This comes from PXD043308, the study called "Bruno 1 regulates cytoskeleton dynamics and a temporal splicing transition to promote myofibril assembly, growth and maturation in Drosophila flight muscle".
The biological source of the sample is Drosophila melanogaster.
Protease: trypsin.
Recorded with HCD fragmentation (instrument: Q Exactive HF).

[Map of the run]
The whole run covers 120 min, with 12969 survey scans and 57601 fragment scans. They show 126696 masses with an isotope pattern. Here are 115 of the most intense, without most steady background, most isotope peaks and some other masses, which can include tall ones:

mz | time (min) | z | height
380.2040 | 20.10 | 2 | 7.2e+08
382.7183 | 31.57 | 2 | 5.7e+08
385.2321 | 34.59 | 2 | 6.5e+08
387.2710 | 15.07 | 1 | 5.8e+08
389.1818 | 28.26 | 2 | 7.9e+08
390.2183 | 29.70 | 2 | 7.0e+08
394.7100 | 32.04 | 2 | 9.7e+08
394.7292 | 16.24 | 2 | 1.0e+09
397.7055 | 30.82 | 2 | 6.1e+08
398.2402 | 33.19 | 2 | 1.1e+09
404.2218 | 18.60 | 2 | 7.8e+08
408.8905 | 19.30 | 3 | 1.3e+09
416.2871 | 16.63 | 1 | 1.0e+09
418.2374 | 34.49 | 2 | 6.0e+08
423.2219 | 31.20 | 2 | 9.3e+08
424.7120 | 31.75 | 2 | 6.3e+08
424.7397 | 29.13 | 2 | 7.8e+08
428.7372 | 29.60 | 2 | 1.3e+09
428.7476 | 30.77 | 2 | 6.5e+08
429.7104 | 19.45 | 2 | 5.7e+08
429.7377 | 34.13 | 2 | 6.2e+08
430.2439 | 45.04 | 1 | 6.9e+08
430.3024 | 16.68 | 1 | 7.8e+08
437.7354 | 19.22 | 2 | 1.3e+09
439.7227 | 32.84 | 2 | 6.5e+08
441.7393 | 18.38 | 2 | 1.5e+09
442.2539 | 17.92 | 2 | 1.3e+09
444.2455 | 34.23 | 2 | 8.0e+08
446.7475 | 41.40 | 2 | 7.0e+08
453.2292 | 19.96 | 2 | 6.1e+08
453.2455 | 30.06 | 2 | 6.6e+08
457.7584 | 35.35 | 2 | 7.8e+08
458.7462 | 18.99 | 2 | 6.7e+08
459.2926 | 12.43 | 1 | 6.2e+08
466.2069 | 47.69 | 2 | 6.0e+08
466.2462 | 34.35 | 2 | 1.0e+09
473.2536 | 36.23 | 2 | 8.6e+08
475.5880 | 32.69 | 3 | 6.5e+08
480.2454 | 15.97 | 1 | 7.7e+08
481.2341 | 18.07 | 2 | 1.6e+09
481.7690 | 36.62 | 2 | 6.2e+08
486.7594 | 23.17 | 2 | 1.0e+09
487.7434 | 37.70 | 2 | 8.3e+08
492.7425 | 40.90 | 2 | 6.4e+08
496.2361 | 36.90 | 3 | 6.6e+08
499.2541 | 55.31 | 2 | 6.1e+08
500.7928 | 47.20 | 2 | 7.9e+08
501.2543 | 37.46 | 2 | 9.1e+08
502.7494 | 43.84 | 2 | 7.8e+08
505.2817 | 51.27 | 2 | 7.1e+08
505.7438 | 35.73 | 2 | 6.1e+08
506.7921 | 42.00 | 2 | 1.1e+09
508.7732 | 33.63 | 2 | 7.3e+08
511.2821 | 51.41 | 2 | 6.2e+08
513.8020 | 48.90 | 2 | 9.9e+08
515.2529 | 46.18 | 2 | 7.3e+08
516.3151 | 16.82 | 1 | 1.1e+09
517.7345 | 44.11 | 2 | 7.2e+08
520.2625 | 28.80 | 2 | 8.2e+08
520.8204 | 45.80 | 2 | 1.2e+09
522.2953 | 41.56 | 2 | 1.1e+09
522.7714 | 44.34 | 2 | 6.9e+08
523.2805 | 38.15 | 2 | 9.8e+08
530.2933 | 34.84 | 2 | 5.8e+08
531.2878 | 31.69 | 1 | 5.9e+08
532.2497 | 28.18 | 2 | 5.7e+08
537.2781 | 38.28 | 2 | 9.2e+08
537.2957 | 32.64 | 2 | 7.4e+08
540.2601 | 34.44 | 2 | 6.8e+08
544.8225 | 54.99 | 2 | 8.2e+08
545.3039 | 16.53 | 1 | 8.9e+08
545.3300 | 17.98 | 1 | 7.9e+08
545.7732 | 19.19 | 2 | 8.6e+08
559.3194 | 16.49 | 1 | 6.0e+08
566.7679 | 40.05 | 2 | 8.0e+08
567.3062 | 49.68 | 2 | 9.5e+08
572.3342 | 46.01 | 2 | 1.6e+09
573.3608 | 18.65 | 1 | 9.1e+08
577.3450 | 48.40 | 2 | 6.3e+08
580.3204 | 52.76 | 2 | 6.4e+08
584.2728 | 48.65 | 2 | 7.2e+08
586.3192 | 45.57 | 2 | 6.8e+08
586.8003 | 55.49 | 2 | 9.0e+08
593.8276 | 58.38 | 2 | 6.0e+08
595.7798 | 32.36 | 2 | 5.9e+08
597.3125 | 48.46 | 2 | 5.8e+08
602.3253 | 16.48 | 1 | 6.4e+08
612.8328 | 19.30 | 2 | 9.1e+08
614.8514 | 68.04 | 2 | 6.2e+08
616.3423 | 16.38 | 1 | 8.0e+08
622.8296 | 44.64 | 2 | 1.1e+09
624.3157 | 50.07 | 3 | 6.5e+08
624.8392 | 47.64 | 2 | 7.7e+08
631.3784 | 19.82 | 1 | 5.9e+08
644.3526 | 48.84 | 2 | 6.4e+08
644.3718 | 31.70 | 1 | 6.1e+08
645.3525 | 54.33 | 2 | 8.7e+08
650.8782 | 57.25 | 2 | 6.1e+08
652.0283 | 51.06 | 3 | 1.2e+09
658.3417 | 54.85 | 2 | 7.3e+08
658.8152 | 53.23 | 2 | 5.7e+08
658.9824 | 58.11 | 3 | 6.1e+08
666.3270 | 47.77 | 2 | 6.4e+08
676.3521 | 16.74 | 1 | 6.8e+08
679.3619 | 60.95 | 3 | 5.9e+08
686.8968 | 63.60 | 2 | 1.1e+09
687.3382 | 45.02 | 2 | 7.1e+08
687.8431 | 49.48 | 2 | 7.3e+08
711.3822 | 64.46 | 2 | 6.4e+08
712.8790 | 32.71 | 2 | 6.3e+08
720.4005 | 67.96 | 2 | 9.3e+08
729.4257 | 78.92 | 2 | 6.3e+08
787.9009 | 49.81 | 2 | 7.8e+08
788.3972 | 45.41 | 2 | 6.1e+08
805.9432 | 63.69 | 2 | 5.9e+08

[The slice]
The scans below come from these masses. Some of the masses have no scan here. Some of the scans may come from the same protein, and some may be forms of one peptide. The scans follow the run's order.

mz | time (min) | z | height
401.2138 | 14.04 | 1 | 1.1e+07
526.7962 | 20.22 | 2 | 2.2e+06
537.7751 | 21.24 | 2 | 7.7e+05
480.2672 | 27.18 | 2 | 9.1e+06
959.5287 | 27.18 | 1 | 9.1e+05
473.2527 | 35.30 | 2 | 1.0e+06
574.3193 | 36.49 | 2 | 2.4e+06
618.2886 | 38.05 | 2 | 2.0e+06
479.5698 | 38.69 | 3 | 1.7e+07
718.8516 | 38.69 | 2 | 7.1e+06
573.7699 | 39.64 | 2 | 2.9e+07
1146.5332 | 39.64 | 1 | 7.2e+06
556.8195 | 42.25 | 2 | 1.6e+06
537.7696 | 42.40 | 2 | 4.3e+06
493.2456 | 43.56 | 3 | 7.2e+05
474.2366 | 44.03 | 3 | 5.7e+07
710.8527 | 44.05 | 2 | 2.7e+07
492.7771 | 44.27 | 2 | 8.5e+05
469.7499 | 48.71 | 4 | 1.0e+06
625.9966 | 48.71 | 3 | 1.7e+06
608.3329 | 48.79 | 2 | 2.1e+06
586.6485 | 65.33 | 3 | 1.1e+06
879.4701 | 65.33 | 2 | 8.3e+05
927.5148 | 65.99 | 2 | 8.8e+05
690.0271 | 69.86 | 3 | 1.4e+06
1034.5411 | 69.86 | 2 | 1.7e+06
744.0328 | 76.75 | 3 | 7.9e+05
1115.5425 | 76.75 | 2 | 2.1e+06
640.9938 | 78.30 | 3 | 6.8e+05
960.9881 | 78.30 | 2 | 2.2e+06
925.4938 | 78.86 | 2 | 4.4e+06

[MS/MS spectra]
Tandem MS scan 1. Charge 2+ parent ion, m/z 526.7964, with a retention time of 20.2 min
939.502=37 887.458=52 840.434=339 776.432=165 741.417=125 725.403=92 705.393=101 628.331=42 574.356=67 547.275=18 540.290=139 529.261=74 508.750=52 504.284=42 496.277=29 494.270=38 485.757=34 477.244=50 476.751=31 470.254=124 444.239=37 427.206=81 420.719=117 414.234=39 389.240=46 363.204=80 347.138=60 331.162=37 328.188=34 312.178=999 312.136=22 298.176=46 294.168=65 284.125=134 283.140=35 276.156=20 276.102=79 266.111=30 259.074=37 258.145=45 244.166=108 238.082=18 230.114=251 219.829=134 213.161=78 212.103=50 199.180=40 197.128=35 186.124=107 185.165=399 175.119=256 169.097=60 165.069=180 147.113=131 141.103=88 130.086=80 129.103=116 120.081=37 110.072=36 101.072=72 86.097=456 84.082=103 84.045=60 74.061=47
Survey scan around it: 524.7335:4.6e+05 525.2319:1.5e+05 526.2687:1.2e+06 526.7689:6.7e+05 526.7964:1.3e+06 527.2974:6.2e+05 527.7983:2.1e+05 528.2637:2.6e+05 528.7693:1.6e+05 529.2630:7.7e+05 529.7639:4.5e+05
Peptide call: LVDK[Carbamidomethyl]LDHR
Probability: 0.90
Other possibilities: nothing close
Source protein: Paramyosin, short form (Prm, P35416)
Fragment assignments: 86.097 [immonium L/I], 110.072 [immonium H], 175.119 [y1], 185.165 [a2], 213.161 [b2], 294.168 [y2-H2O], 312.178 [y2], 328.188 [b3], 363.204 [y5++], 414.234 [internal DK[Carbamidomethyl]L], 420.719 [y6++], 427.206 [y3], 470.254 [y7++], 496.277 [b4-NH3], 529.261 [internal DK[Carbamidomethyl]LD], 540.290 [y4], 725.403 [y5], 741.417 [b6], 840.434 [y6], 939.502 [y7]

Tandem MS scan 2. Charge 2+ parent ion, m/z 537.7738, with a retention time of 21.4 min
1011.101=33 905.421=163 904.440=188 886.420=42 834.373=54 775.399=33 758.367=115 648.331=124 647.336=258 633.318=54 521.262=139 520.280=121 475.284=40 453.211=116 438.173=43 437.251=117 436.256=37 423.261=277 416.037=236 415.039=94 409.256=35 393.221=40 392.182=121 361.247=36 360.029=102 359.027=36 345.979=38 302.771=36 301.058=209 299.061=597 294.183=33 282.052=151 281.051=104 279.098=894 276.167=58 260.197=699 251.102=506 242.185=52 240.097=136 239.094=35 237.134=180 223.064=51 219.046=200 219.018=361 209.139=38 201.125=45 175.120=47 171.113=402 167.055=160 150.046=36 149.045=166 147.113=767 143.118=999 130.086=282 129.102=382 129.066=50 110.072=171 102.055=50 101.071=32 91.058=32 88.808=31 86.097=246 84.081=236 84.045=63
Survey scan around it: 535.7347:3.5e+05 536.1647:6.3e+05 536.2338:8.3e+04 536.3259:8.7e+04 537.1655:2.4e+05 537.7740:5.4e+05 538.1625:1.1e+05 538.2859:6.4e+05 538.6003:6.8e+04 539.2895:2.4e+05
Peptide call: AVEQGDNTLK
Probability: 0.99
Other possibilities: nothing close
Source protein: Laminin subunit gamma-1 (LanB2, P15215)
Fragment assignments: 84.045 [immonium E-H2O], 84.081 [immonium K-NH3], 86.097 [immonium L/I], 101.071 [immonium Q], 102.055 [immonium E], 129.102 [y1-H2O], 130.086 [y1-NH3], 143.118 [a2], 147.113 [y1], 171.113 [b2], 242.185 [y2-H2O], 260.197 [y2], 361.247 [y3], 475.284 [y4], 647.336 [y6], 758.367 [y7-NH3], 775.399 [y7], 886.420 [y8-H2O], 904.440 [y8]

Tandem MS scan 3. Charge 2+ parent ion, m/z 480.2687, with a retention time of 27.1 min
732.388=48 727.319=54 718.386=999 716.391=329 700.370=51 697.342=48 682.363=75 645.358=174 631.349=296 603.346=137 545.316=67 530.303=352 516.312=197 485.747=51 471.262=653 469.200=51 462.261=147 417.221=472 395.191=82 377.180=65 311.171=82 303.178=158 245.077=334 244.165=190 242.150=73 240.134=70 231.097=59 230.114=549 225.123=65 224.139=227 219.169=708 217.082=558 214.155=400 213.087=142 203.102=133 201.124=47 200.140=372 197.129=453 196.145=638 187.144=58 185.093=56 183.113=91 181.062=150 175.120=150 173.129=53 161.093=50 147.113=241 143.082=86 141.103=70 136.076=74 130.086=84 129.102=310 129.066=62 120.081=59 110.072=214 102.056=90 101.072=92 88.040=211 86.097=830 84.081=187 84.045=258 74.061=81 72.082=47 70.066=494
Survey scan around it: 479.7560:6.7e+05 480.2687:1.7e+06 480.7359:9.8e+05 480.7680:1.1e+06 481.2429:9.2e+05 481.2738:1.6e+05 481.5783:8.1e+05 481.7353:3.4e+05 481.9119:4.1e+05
Peptide call: QLSTLNQR
Probability: 0.99
Other possibilities: nothing close
Source protein: Paramyosin, short form (Prm, P35416)
Fragment assignments: 74.061 [immonium T], 84.045 [immonium Q-NH3], 86.097 [immonium L/I], 101.072 [a1], 175.120 [y1], 214.155 [a2], 224.139 [b2-H2O], 225.123 [b2-NH3], 242.150 [b2], 303.178 [y2], 311.171 [b3-H2O], 417.221 [y3], 471.262 [precursor-H2O++], 530.303 [y4], 631.349 [y5], 700.370 [y6-H2O], 718.386 [y6]

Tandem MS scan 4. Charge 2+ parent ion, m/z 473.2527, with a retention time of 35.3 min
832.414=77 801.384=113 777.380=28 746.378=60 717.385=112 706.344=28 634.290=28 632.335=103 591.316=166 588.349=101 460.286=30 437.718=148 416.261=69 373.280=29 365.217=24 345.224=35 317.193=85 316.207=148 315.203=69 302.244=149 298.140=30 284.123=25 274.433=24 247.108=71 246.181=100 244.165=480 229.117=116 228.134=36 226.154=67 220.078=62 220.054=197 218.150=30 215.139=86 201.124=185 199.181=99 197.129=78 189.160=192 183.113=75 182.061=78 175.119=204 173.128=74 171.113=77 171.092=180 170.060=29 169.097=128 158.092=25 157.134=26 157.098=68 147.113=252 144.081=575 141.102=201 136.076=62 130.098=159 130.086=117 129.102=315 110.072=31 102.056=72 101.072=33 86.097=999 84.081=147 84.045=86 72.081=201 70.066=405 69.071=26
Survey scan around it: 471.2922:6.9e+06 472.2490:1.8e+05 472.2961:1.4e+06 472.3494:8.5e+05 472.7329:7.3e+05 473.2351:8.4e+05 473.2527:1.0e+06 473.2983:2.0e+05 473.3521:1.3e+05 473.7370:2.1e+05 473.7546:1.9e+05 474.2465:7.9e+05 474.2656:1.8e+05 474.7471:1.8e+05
Peptide call: IDEGAATLR
Probability: 0.99
Other possibilities: nothing close
Source protein: Probable glutamine--tRNA ligase (GlnRS, Q9Y105)
Fragment assignments: 84.045 [immonium E-H2O], 86.097 [immonium L/I], 102.056 [immonium E], 158.092 [y1-NH3], 175.119 [y1], 201.124 [a2], 229.117 [b2], 460.286 [y4], 588.349 [y6], 717.385 [y7], 832.414 [y8]

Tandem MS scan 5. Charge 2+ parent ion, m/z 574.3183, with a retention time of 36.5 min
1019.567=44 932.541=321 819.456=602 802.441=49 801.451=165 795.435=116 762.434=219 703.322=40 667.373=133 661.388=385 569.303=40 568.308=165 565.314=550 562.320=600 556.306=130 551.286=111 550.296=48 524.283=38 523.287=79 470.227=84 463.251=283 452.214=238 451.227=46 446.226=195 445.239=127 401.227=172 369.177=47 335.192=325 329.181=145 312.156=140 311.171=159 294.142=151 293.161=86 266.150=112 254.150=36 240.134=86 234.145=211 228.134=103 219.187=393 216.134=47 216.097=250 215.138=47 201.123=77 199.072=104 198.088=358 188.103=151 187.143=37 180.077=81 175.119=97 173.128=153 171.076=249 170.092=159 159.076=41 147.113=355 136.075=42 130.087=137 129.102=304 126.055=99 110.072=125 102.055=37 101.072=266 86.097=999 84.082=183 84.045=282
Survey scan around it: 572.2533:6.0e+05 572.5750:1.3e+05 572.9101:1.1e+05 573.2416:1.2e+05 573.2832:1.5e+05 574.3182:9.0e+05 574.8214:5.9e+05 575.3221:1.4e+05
Peptide call: QSLGTVVQTSK
Probability: 0.99
Other possibilities: nothing close
Source protein: Laminin subunit gamma-1 (LanB2, P15215)
Fragment assignments: 84.045 [immonium Q-NH3], 84.082 [immonium K-NH3], 86.097 [immonium L/I], 101.072 [a1], 129.102 [y1-H2O], 130.087 [y1-NH3], 147.113 [y1], 159.076 [internal GT], 173.128 [internal SL-CO], 188.103 [a2], 198.088 [b2-H2O], 199.072 [b2-NH3], 201.123 [internal SL], 216.097 [b2], 216.134 [y2-H2O], 228.134 [internal VQ], 234.145 [y2], 311.171 [b3-H2O], 312.156 [b3-NH3], 329.181 [b3], 335.192 [y3], 369.177 [b4-NH3], 401.227 [y8-H2O++], 445.239 [y4-H2O], 446.226 [y4-NH3], 463.251 [y4], 470.227 [b5-NH3], 562.320 [y5], 565.314 [precursor-H2O++], 568.308 [b6-H2O], 661.388 [y6], 667.373 [b7-H2O], 762.434 [y7], 795.435 [b8-H2O], 801.451 [y8-H2O], 819.456 [y8], 932.541 [y9], 1019.567 [y10]

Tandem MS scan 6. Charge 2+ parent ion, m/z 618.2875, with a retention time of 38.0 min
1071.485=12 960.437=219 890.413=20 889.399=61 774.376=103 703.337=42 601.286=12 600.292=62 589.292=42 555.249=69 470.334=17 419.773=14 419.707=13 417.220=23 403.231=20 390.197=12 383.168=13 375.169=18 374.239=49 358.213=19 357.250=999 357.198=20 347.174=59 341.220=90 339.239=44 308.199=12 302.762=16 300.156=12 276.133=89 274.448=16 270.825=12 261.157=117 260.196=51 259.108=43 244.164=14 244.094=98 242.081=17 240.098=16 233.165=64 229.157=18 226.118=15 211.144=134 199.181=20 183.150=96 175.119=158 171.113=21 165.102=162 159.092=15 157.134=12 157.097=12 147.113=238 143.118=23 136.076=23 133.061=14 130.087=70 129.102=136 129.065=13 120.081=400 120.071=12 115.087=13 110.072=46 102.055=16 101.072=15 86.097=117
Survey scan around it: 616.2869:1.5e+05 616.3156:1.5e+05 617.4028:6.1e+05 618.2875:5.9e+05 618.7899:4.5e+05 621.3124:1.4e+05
Peptide call: FQADANGEIDR
Probability: 0.99
Other possibilities: nothing close
Source protein: Laminin subunit gamma-1 (LanB2, P15215)
Fragment assignments: 86.097 [immonium L/I], 101.072 [immonium Q], 102.055 [immonium E], 120.081 [immonium F], 175.119 [y1], 259.108 [b2-NH3], 276.133 [b2], 300.156 [internal GEI], 347.174 [b3], 403.231 [y3], 589.292 [y5], 703.337 [y6], 774.376 [y7], 889.399 [y8], 960.437 [y9], 1071.485 [y10-NH3]

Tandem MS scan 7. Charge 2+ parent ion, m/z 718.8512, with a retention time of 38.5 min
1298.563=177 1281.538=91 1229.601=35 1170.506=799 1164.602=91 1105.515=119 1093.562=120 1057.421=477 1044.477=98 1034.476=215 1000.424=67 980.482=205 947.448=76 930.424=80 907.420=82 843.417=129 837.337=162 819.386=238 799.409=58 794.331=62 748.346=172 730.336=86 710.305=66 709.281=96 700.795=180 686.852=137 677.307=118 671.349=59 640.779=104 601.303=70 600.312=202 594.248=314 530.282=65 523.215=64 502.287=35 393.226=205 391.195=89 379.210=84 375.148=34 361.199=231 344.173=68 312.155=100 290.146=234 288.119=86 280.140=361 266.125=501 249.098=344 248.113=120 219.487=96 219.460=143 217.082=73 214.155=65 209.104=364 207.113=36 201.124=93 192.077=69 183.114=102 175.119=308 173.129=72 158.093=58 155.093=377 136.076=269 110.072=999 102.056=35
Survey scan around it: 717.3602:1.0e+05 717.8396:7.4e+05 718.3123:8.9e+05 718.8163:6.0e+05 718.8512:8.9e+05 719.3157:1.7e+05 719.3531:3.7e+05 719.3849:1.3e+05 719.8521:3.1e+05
Peptide call: AHALHIELM[Oxidation]DDR
Probability: 0.99
Other possibilities: nothing close
Source protein: Paramyosin, short form (Prm, P35416)
Fragment assignments: 102.056 [immonium E], 110.072 [immonium H], 158.093 [y1-NH3], 175.119 [y1], 209.104 [b2], 280.140 [b3], 290.146 [y2], 393.226 [b4], 502.287 [a5], 530.282 [b5], 686.852 [precursor-CH4SO++], 730.336 [y6-CH4SO], 794.331 [y6], 843.417 [y7-CH4SO], 907.420 [y7], 980.482 [y8-CH4SO], 1044.477 [y8], 1093.562 [y9-CH4SO], 1164.602 [y10-CH4SO]
Likely also present: HQLGYQDAMC[Carbamidomethyl]GR, charge 2, m/z 718.31; its peaks: 266.125 [b2], 379.210 [b3], 523.215 [y4], 594.248 [y5], 709.281 [y6], 837.337 [y7], 1057.421 [y9], 1170.506 [y10], 1298.563 [y11]

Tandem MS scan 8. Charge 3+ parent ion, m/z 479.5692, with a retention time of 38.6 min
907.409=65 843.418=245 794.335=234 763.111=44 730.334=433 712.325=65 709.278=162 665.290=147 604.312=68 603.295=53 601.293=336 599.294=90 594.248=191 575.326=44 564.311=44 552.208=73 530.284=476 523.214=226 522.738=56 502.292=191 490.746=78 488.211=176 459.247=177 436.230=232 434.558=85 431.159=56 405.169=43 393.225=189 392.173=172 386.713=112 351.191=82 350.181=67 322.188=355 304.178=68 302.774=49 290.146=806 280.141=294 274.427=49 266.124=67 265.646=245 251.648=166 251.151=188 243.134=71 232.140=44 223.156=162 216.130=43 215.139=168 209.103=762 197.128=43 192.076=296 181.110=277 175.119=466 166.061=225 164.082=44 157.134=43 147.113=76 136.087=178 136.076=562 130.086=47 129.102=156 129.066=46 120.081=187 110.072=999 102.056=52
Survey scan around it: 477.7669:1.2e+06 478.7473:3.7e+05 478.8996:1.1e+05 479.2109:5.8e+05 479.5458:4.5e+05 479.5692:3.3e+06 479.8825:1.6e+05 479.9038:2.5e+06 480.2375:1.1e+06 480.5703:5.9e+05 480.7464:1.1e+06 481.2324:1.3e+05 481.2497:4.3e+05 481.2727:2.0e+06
The same neutral mass as scan 7, at another charge and at about the same time. The peaks in common include scan 7's b2, b3, b4, b5, y1, y2 and y6.
Peptide call: AHALHIELM[Oxidation]DDR
Probability: 0.99
Other possibilities: nothing close
Source protein: Paramyosin, short form (Prm, P35416)
Fragment assignments: 102.056 [immonium E], 110.072 [immonium H], 175.119 [y1], 181.110 [a2], 209.103 [b2], 215.139 [internal IE-CO], 223.156 [internal LH-CO], 243.134 [internal IE], 251.151 [internal LH], 265.646 [b5++], 280.141 [b3], 290.146 [y2], 322.188 [b6++], 386.713 [b7++], 393.225 [b4], 405.169 [y3], 459.247 [internal HALH], 488.211 [y4-CH4SO], 490.746 [y8-CH4SO++], 502.292 [a5], 522.738 [y8++], 530.284 [b5], 552.208 [y4], 601.293 [y5-CH4SO], 665.290 [y5], 730.334 [y6-CH4SO], 794.335 [y6], 843.418 [y7-CH4SO]

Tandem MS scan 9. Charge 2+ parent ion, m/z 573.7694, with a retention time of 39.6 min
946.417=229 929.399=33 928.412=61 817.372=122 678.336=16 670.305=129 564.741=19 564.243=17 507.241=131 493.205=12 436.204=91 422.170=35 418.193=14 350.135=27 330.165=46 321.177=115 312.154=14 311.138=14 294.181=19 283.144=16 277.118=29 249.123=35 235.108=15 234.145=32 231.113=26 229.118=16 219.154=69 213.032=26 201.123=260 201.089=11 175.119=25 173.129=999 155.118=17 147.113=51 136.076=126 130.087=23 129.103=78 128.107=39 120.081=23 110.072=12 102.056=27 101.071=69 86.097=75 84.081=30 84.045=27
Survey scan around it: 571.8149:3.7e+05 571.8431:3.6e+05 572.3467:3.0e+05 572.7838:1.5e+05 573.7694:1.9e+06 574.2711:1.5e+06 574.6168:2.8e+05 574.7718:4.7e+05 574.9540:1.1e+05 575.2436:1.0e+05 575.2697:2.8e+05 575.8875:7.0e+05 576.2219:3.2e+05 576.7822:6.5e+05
Peptide call: TVEFYADSSK
Probability: 0.99
Other possibilities: nothing close
Source protein: Paramyosin, short form (Prm, P35416)
Fragment assignments: 84.045 [immonium E-H2O], 84.081 [immonium K-NH3], 102.056 [immonium E], 120.081 [immonium F], 129.103 [y1-H2O], 130.087 [y1-NH3], 136.076 [immonium Y], 147.113 [y1], 173.129 [a2], 201.123 [b2], 229.118 [internal VE], 234.145 [y2], 235.108 [internal YA], 249.123 [internal EF-CO], 277.118 [internal EF], 283.144 [internal FY-CO], 311.138 [internal FY], 312.154 [b3-H2O], 321.177 [y3], 330.165 [b3], 350.135 [internal YAD], 418.193 [y4-H2O], 436.204 [y4], 507.241 [y5], 670.305 [y6], 817.372 [y7], 928.412 [y8-H2O], 946.417 [y8]

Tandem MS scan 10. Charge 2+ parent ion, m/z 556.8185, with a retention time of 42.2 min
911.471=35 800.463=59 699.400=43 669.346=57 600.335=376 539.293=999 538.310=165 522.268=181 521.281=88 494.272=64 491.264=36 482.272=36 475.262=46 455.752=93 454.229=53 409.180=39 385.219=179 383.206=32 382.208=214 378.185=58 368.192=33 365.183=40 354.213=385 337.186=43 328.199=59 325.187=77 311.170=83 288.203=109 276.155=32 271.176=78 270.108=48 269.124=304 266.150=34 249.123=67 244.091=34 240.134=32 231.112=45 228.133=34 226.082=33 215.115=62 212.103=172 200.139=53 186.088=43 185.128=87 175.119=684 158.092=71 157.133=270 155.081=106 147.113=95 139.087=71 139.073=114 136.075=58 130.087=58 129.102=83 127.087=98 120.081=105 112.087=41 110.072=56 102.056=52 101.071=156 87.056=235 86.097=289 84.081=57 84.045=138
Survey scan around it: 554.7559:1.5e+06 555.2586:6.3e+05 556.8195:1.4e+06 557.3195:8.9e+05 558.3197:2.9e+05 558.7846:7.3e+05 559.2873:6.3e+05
Peptide call: ALQTVPNIEK
Probability: 0.99
Other possibilities: nothing close
Source protein: Laminin subunit gamma-1 (LanB2, P15215)
Fragment assignments: 84.045 [immonium E-H2O], 84.081 [immonium K-NH3], 86.097 [immonium L/I], 87.056 [immonium N], 101.071 [immonium Q], 102.056 [immonium E], 129.102 [y1-H2O], 130.087 [y1-NH3], 147.113 [y1], 157.133 [a2], 185.128 [b2], 276.155 [y2], 455.752 [y8-H2O++], 600.335 [y5], 699.400 [y6]

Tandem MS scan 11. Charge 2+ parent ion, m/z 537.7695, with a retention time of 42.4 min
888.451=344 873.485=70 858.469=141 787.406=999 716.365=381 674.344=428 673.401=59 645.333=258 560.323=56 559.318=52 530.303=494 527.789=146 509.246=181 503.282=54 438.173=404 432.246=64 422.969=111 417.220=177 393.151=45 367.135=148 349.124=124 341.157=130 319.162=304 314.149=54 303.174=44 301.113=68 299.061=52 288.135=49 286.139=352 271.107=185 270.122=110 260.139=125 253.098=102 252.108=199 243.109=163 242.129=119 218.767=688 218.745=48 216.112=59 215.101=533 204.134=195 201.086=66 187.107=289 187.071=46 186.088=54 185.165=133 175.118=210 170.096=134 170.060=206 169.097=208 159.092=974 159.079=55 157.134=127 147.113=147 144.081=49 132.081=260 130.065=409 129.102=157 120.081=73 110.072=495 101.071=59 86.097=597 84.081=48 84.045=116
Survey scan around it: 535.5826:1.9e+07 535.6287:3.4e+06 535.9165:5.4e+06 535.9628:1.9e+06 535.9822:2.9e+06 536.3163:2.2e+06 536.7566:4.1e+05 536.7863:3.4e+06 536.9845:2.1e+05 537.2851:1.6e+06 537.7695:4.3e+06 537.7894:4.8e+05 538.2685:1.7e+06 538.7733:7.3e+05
Peptide call: WTAADLNQR
Probability: 0.99
Other possibilities: nothing close
Source protein: Laminin subunit gamma-1 (LanB2, P15215)
Fragment assignments: 84.045 [immonium Q-NH3], 86.097 [immonium L/I], 101.071 [immonium Q], 159.092 [immonium W], 175.118 [y1], 260.139 [a2], 270.122 [b2-H2O], 288.135 [b2], 303.174 [y2], 341.157 [b3-H2O], 417.220 [y3], 530.303 [y4], 645.333 [y5], 716.365 [y6], 787.406 [y7], 888.451 [y8]

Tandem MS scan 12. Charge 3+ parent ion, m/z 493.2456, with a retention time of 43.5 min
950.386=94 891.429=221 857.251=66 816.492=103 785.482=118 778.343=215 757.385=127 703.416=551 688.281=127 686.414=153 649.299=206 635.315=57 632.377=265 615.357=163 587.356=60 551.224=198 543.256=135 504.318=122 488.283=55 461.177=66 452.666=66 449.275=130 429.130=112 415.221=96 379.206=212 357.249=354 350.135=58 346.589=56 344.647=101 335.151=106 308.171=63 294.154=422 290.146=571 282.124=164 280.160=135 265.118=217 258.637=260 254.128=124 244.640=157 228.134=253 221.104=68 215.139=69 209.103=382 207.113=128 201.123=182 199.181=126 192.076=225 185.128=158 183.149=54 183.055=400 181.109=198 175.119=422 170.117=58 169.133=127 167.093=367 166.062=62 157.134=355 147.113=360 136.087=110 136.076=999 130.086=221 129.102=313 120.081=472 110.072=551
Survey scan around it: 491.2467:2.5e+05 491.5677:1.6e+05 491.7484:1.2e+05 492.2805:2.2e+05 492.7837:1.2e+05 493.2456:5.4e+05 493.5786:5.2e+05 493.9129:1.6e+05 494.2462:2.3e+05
Against scan 7, this peptide measures about 41.03 Da heavier. Shared peaks include that scan's b2, y1 and y2.
Peptide call: AHALH[Carbamidomethyl]IELMDDR
Probability: 0.90
Other possibilities: nothing close
Source protein: Paramyosin, short form (Prm, P35416)
Fragment assignments: 110.072 [immonium H], 175.119 [y1], 181.109 [a2], 209.103 [b2], 290.146 [y2], 294.154 [b5++], 379.206 [internal ALH[Carbamidomethyl]], 415.221 [b7++], 543.256 [y8++], 635.315 [y10++], 649.299 [y5], 778.343 [y6], 891.429 [y7]

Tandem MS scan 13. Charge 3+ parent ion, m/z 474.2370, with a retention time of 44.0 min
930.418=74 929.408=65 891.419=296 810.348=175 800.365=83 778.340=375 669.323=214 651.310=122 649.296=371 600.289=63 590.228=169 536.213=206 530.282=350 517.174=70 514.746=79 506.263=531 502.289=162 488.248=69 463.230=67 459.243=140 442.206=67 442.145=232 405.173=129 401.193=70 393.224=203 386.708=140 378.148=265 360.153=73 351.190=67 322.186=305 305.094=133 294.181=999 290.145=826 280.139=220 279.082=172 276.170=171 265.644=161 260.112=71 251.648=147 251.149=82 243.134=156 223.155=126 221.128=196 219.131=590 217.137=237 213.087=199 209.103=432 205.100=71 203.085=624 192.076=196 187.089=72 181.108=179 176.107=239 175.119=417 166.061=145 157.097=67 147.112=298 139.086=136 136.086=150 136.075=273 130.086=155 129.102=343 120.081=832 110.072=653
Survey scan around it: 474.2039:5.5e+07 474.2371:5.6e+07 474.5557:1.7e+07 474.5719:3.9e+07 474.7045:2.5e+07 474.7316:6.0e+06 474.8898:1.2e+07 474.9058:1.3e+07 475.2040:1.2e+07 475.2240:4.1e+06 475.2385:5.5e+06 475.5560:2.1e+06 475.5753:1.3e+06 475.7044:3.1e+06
Against scan 12, this peptide measures about 57.03 Da lighter. Recurring here: that scan's b2, y1, y2, y5, y6 and y7. Moved by the same mass, divided by the ion's charge: that scan's b5++ to 265.644, b7++ to 386.708, y8++ to 514.746.
Peptide call: AHALHIELMDDR
Probability: 0.99
Other possibilities: nothing close
Source protein: Paramyosin, short form (Prm, P35416)
Fragment assignments: 110.072 [immonium H], 175.119 [y1], 181.108 [a2], 209.103 [b2], 265.644 [b5++], 280.139 [b3], 290.145 [y2], 322.186 [b6++], 386.708 [b7++], 393.224 [b4], 405.173 [y3], 459.243 [internal HALH], 502.289 [a5], 514.746 [y8++], 530.282 [b5], 536.213 [y4], 649.296 [y5], 778.340 [y6], 891.419 [y7]
Likely also present: M[Oxidation]MYPDFK, charge 2, m/z 474.20; its peaks: 147.112 [y1], 279.082 [b2], 294.181 [y2], 442.145 [b3], 506.263 [y4], 669.323 [y5], 800.365 [y6]

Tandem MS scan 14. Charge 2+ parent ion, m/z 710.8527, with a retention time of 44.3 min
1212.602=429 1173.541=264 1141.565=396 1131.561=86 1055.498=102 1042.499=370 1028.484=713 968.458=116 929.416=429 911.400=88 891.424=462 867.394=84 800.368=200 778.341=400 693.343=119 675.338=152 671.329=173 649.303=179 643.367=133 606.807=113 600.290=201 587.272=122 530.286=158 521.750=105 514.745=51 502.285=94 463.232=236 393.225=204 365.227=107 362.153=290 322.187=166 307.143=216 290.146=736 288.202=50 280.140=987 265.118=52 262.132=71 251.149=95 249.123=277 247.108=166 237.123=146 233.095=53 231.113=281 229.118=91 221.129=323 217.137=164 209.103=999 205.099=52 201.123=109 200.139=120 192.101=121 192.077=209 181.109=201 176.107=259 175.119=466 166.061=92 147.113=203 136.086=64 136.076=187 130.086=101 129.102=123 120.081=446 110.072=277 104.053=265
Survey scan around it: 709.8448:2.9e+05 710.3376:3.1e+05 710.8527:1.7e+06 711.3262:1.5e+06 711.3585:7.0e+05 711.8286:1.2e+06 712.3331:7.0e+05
The same neutral mass as scan 13, in a different charge state and at about the same time. Shared peaks include scan 13's b5, b6++, y1, y2, y5, y6, y7 and y8++.
Peptide call: AHALHIELMDDR
Probability: 0.99
Other possibilities: nothing close
Source protein: Paramyosin, short form (Prm, P35416)
Fragment assignments: 104.053 [immonium M], 110.072 [immonium H], 175.119 [y1], 181.109 [a2], 209.103 [b2], 251.149 [internal LH], 262.132 [b3-H2O], 280.140 [b3], 290.146 [y2], 322.187 [b6++], 365.227 [a4], 393.225 [b4], 502.285 [a5], 514.745 [y8++], 530.286 [b5], 606.807 [y10++], 643.367 [b6], 649.303 [y5], 675.338 [y11++], 778.341 [y6], 891.424 [y7], 1028.484 [y8], 1131.561 [b10], 1141.565 [y9], 1212.602 [y10]
Likely also present: FTMLEEAHGVC[Carbamidomethyl]K, charge 2, m/z 711.33; its peaks: 147.113 [y1], 249.123 [b2], 307.143 [y2], 463.232 [y4], 600.290 [y5], 671.329 [y6], 800.368 [y7], 929.416 [y8], 1042.499 [y9], 1173.541 [y10]

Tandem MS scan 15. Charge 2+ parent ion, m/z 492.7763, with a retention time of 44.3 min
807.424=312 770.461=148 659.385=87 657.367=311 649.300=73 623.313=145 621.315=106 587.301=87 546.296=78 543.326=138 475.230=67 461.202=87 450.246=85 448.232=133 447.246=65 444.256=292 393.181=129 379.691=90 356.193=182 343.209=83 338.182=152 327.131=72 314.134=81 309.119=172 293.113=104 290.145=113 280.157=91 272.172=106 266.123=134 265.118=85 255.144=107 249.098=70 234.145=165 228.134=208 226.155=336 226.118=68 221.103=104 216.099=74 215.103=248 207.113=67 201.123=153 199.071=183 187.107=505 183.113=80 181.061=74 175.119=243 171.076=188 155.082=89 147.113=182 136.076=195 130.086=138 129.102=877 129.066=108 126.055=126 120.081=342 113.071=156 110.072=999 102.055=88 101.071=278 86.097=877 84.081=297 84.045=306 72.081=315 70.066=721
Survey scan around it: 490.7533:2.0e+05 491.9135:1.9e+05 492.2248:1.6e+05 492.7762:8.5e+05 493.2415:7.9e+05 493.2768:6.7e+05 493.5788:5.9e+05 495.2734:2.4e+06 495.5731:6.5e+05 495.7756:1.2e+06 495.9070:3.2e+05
Peptide call: DVLNVTAPR
Probability: 0.99
Other possibilities: nothing close
Source protein: Probable glutamine--tRNA ligase (GlnRS, Q9Y105)
Fragment assignments: 70.066 [immonium P], 72.081 [immonium V], 86.097 [immonium L/I], 175.119 [y1], 187.107 [a2], 215.103 [b2], 255.144 [y2-NH3], 272.172 [y2], 343.209 [y3], 444.256 [y4], 543.326 [y5], 657.367 [y6]

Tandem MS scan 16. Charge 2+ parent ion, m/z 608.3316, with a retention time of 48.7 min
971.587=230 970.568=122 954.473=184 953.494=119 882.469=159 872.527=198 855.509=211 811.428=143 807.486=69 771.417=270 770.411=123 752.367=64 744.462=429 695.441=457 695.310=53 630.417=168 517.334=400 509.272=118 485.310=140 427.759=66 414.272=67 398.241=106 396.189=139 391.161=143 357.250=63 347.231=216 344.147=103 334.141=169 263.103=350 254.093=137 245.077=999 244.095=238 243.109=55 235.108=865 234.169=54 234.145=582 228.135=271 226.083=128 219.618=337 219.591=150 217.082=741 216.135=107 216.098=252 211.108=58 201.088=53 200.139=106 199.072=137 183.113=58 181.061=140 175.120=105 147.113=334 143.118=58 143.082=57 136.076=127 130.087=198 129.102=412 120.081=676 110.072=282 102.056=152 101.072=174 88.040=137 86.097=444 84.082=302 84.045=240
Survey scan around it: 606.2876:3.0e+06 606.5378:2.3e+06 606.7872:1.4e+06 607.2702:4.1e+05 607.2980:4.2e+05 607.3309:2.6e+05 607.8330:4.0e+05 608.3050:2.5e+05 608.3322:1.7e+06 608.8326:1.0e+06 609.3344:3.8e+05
Peptide call: DEVQNIGLISK
Probability: 0.99
Other possibilities: nothing close
Source protein: Laminin subunit gamma-1 (LanB2, P15215)
Fragment assignments: 84.045 [immonium E-H2O], 84.082 [immonium K-NH3], 86.097 [immonium L/I], 88.040 [a1], 101.072 [immonium Q], 102.056 [immonium E], 129.102 [y1-H2O], 130.087 [y1-NH3], 147.113 [y1], 216.135 [y2-H2O], 217.082 [a2], 234.145 [y2], 245.077 [b2], 344.147 [b3], 347.231 [y3], 398.241 [internal NIGL], 427.759 [y8-H2O++], 517.334 [y5], 630.417 [y6], 744.462 [y7], 872.527 [y8], 971.587 [y9]

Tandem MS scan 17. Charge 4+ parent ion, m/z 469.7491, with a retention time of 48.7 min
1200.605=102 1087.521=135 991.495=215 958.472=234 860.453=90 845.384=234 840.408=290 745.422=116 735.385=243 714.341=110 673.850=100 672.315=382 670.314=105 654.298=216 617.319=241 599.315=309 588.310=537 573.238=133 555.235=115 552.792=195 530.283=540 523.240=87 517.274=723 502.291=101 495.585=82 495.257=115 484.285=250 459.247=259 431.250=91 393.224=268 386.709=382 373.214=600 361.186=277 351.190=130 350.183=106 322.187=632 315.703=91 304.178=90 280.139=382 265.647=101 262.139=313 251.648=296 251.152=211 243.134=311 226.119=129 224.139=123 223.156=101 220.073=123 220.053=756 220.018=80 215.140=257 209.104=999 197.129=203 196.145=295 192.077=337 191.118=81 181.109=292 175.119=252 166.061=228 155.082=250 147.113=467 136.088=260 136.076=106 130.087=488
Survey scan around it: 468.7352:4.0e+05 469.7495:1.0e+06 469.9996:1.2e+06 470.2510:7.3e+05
Against scan 14, the neutral mass is about 455.28 Da heavier. The peaks in common include scan 14's b2, b3, b4, b5 and b6++. Moved by the same mass: that scan's y2 to 745.422 (y6 here).
Peptide call: AHALHIELMDDRLVDK
Probability: 0.99
Other possibilities: nothing close
Source protein: Paramyosin, short form (Prm, P35416)
Fragment assignments: 130.087 [y1-NH3], 147.113 [y1], 181.109 [y3++], 209.104 [b2], 215.140 [internal IE-CO], 223.156 [internal LH-CO], 243.134 [internal IE], 251.152 [internal LH], 262.139 [y2], 265.647 [b5++], 280.139 [b3], 315.703 [y5++], 322.187 [b6++], 373.214 [y6++], 386.709 [b7++], 393.224 [b4], 459.247 [internal HALH], 484.285 [internal DRLV], 495.257 [y12+++], 502.291 [a5], 530.283 [b5], 552.792 [y9++], 617.319 [y10++], 673.850 [y11++], 745.422 [y6], 860.453 [y7], 991.495 [y8]

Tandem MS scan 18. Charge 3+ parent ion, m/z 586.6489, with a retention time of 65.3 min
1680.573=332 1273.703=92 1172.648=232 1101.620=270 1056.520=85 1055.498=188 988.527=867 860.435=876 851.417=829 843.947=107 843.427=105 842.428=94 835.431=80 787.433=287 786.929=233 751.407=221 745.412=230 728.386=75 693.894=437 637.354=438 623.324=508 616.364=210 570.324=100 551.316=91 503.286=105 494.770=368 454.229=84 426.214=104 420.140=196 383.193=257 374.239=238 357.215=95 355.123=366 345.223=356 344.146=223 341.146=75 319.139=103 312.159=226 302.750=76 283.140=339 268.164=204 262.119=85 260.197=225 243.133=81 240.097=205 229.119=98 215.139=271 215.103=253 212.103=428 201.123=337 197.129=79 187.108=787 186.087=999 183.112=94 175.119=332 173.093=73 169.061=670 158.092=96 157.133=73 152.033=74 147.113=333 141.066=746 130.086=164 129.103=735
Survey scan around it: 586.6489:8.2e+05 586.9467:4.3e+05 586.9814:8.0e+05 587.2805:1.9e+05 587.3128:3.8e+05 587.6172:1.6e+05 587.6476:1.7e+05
Peptide call: ANADLTAIKDELENLK
Probability: 0.99
Other possibilities: nothing close
Source protein: Laminin subunit gamma-1 (LanB2, P15215)
Fragment assignments: 129.103 [y1-H2O], 130.086 [y1-NH3], 147.113 [y1], 158.092 [a2], 169.061 [b2-NH3], 173.093 [internal TA], 186.087 [b2], 197.129 [internal LT-H2O], 201.123 [internal DL-CO], 215.139 [internal LT], 229.119 [internal DL], 240.097 [b3-NH3], 243.133 [internal EL], 260.197 [y2], 355.123 [b4-NH3], 357.215 [y3-NH3], 374.239 [y3], 494.770 [y8++], 503.286 [y4], 551.316 [y9++], 616.364 [y5], 637.354 [y11++], 693.894 [y12++], 728.386 [y6-NH3], 745.412 [y6], 751.407 [y13++], 786.929 [y14++], 787.433 [y14++ isotope], 835.431 [y15-NH3++], 842.428 [y7-H2O], 843.947 [y15++], 860.435 [y7], 988.527 [y8], 1101.620 [y9], 1172.648 [y10], 1273.703 [y11]

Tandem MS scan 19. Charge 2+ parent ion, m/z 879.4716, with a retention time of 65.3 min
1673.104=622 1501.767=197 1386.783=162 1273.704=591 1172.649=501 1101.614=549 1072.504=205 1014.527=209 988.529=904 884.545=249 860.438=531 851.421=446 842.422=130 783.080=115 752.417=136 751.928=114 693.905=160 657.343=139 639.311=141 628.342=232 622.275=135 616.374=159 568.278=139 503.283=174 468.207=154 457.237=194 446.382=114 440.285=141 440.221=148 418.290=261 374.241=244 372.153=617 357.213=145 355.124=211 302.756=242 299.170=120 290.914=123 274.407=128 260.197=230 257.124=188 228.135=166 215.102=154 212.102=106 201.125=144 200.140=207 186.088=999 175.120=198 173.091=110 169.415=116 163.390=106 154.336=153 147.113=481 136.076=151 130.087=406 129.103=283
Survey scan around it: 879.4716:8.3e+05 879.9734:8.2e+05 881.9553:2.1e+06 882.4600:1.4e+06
The same neutral mass as scan 18, at another charge and at about the same time. Recurring here: that scan's y4, y5, y7, y8, y9, y10, y11 and y12++.
Peptide call: ANADLTAIKDELENLK
Probability: 0.99
Other possibilities: nothing close
Source protein: Laminin subunit gamma-1 (LanB2, P15215)
Fragment assignments: 129.103 [y1-H2O], 130.087 [y1-NH3], 147.113 [y1], 173.091 [internal TA], 186.088 [b2], 200.140 [internal NL-CO], 228.135 [internal NL], 257.124 [b3], 260.197 [y2], 355.124 [b4-NH3], 357.213 [y3-NH3], 372.153 [b4], 374.241 [y3], 468.207 [b5-NH3], 503.283 [y4], 568.278 [b6-H2O], 616.374 [y5], 639.311 [b7-H2O], 693.905 [y12++], 842.422 [y7-H2O], 860.438 [y7], 988.529 [y8], 1101.614 [y9], 1172.649 [y10], 1273.704 [y11], 1386.783 [y12]

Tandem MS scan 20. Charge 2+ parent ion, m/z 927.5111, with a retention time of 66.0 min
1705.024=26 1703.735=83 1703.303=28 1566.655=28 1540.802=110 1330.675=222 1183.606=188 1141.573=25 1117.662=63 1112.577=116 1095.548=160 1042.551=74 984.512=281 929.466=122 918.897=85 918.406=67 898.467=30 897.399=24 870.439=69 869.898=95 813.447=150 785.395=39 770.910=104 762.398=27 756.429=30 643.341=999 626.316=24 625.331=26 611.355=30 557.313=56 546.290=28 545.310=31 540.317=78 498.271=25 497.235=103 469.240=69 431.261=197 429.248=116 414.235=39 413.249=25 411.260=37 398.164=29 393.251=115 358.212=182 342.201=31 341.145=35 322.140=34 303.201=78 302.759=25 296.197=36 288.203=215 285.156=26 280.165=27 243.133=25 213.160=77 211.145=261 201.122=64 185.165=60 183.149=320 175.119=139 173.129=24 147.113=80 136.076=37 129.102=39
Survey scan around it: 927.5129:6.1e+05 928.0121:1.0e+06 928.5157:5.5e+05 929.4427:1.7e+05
Peptide call: ISLPIFAQGNGIPDQGVK
Probability: 0.99
Other possibilities: nothing close
Source protein: Laminin subunit gamma-1 (LanB2, P15215)
Fragment assignments: 129.102 [y1-H2O], 147.113 [y1], 173.129 [a2], 183.149 [internal LP-CO], 201.122 [b2], 211.145 [internal LP], 285.156 [internal NGI], 296.197 [b3-H2O], 303.201 [y3], 341.145 [internal PDQ], 358.212 [internal PIF], 393.251 [b4-H2O], 398.164 [internal PDQG], 411.260 [b4], 413.249 [y4-H2O], 414.235 [y4-NH3], 429.248 [internal PIFA], 431.261 [y4], 497.235 [internal PDQGV], 546.290 [y5], 625.331 [y6-H2O], 626.316 [y6-NH3], 643.341 [y6], 756.429 [y7], 762.398 [y15-NH3++], 770.910 [y15++], 813.447 [y8], 984.512 [y10], 1095.548 [y11-NH3], 1112.577 [y11], 1183.606 [y12], 1330.675 [y13], 1540.802 [y15]

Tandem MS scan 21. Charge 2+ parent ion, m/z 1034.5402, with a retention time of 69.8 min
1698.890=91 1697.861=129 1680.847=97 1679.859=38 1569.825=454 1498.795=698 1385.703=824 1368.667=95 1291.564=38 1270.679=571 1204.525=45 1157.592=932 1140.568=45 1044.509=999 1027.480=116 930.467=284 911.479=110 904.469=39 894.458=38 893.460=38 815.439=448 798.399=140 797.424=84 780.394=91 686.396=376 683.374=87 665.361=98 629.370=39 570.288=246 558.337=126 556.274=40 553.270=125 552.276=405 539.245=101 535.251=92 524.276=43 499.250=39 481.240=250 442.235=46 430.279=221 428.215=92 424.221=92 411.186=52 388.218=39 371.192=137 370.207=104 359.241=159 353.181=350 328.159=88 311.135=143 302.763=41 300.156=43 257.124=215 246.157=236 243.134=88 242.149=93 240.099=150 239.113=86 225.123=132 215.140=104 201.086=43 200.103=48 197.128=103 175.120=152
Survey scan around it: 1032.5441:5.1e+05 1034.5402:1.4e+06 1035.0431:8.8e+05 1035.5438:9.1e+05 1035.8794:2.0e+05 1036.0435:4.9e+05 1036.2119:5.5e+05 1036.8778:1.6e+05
Peptide call: ELQQALDLLNDEGAQALAR
Probability: 0.99
Other possibilities: nothing close
Source protein: Laminin subunit gamma-1 (LanB2, P15215)
Fragment assignments: 175.120 [y1], 200.103 [internal QA], 215.140 [a2], 225.123 [b2-H2O], 242.149 [internal LQ], 243.134 [b2], 246.157 [y2], 257.124 [internal QQ], 300.156 [internal ALD], 328.159 [internal QQA], 353.181 [b3-H2O], 359.241 [y3], 370.207 [internal LQQ], 371.192 [b3], 428.215 [internal QALD], 430.279 [y4], 481.240 [b4-H2O], 499.250 [b4], 552.276 [b5-H2O], 558.337 [y5], 570.288 [b5], 629.370 [y6], 665.361 [b6-H2O], 683.374 [b6], 686.396 [y7], 780.394 [b7-H2O], 797.424 [y8-H2O], 798.399 [b7], 815.439 [y8], 894.458 [b8-NH3], 904.469 [y17-H2O++], 911.479 [b8], 930.467 [y9], 1027.480 [y10-NH3], 1044.509 [y10], 1140.568 [y11-NH3], 1157.592 [y11], 1270.679 [y12], 1368.667 [y13-NH3], 1385.703 [y13], 1498.795 [y14], 1569.825 [y15], 1679.859 [y16-H2O], 1680.847 [y16-NH3]

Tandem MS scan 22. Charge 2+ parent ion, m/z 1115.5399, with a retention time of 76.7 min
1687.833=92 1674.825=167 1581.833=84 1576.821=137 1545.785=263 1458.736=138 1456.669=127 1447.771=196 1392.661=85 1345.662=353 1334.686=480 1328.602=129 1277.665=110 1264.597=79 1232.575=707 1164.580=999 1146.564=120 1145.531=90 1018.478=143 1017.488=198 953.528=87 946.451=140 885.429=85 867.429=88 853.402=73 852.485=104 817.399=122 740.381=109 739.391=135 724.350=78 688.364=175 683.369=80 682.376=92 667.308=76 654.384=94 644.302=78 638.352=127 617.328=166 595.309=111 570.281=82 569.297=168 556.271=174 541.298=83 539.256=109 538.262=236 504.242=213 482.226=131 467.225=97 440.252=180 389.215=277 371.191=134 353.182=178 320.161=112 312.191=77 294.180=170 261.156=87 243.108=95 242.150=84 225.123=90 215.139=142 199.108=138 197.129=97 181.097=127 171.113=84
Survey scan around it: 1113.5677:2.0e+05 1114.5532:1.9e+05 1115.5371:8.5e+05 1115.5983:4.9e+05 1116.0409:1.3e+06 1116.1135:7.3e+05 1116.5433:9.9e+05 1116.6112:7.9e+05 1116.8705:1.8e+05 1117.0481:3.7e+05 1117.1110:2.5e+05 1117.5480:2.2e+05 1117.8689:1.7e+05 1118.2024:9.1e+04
Peptide call: EIQNAESLISQAEEALDGANK
Probability: 0.90
Other possibilities: nothing close
Source protein: Laminin subunit gamma-1 (LanB2, P15215)
Fragment assignments: 215.139 [a2], 225.123 [b2-H2O], 242.150 [internal IQ], 243.108 [internal QN], 261.156 [y2], 353.182 [b3-H2O], 371.191 [b3], 389.215 [y4], 467.225 [b4-H2O], 504.242 [y5], 538.262 [b5-H2O], 539.256 [b5-NH3], 556.271 [b5], 617.328 [y6], 667.308 [b6-H2O], 688.364 [y7], 817.399 [y8], 867.429 [b8-H2O], 885.429 [b8], 946.451 [y9], 1017.488 [y10], 1145.531 [y11], 1232.575 [y12], 1345.662 [y13], 1458.736 [y14], 1545.785 [y15], 1674.825 [y16]

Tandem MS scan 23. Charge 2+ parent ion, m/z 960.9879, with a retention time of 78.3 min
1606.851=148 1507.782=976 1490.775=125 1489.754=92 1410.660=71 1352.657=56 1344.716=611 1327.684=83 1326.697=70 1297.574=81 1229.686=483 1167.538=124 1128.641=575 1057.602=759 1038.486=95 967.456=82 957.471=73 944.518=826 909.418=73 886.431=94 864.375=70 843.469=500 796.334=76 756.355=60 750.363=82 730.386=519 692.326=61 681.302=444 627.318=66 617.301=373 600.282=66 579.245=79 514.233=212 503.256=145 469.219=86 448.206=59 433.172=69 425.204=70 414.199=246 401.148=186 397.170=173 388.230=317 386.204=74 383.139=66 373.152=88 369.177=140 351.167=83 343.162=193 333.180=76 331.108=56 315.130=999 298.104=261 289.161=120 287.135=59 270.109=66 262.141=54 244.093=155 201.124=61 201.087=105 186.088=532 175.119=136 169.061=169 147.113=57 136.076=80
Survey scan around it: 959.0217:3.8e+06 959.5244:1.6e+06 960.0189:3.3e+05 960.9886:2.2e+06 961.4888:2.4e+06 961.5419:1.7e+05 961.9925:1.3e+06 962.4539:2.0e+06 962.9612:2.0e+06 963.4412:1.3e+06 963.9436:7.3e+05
Peptide call: ANEVYDTALTLLNDVNR
Probability: 0.99
Other possibilities: nothing close
Source protein: Laminin subunit gamma-1 (LanB2, P15215)
Fragment assignments: 136.076 [immonium Y], 169.061 [b2-NH3], 175.119 [y1], 186.088 [b2], 244.093 [internal NE], 287.135 [a3], 289.161 [y2], 298.104 [b3-NH3], 315.130 [b3], 343.162 [internal NEV], 386.204 [a4], 388.230 [y3], 397.170 [b4-NH3], 414.199 [b4], 503.256 [y4], 617.301 [y5], 730.386 [y6], 843.469 [y7], 864.375 [b8], 944.518 [y8], 1057.602 [y9], 1128.641 [y10], 1229.686 [y11], 1326.697 [y12-H2O], 1327.684 [y12-NH3], 1344.716 [y12], 1489.754 [y13-H2O], 1507.782 [y13], 1606.851 [y14]

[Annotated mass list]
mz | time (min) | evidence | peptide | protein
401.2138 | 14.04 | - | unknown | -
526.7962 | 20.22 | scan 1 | LVDK[Carbamidomethyl]LDHR | Prm
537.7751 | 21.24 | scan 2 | AVEQGDNTLK | LanB2
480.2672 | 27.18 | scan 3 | QLSTLNQR | Prm
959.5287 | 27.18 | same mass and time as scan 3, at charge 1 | QLSTLNQR | Prm
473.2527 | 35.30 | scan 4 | IDEGAATLR | GlnRS
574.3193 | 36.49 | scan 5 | QSLGTVVQTSK | LanB2
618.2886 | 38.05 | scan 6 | FQADANGEIDR | LanB2
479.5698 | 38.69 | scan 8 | AHALHIELM[Oxidation]DDR | Prm
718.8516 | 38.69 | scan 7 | AHALHIELM[Oxidation]DDR | Prm
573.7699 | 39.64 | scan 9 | TVEFYADSSK | Prm
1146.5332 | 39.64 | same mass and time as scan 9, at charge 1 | TVEFYADSSK | Prm
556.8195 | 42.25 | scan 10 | ALQTVPNIEK | LanB2
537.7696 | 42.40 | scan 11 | WTAADLNQR | LanB2
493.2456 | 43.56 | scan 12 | AHALH[Carbamidomethyl]IELMDDR | Prm
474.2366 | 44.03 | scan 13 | AHALHIELMDDR | Prm
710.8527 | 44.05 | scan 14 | AHALHIELMDDR | Prm
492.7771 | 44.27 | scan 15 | DVLNVTAPR | GlnRS
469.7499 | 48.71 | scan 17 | AHALHIELMDDRLVDK | Prm
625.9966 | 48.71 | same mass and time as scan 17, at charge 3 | AHALHIELMDDRLVDK | Prm
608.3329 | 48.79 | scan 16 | DEVQNIGLISK | LanB2
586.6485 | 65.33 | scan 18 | ANADLTAIKDELENLK | LanB2
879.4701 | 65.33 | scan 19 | ANADLTAIKDELENLK | LanB2
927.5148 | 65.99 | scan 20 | ISLPIFAQGNGIPDQGVK | LanB2
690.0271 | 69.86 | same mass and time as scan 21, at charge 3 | ELQQALDLLNDEGAQALAR | LanB2
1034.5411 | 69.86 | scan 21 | ELQQALDLLNDEGAQALAR | LanB2
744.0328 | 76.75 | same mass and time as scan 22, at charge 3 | EIQNAESLISQAEEALDGANK | LanB2
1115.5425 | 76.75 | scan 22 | EIQNAESLISQAEEALDGANK | LanB2
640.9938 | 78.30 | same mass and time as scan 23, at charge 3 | ANEVYDTALTLLNDVNR | LanB2
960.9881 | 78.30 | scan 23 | ANEVYDTALTLLNDVNR | LanB2
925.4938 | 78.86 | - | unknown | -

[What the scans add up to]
- Scans 1, 3, 7, 8, 9, 12, 13, 14 and 17: 5 peptides of Paramyosin, short form (Prm, P35416). These scans cover residues 231-250 and 261-278 of its 640 residues.
- Scans 2, 5, 6, 10, 11, 16, 18, 19, 20, 21, 22 and 23: 11 peptides of Laminin subunit gamma-1 (LanB2, P15215). These scans cover residues 545-553, 623-640, 1142-1152, 1170-1188, 1269-1279, 1285-1301, 1382-1391, 1417-1447, 1544-1559 and 1615-1625 of its 1639 residues.
- Scans 4 and 15: 2 peptides of Probable glutamine--tRNA ligase (GlnRS, Q9Y105). These scans cover residues 398-406 and 562-570 of its 778 residues.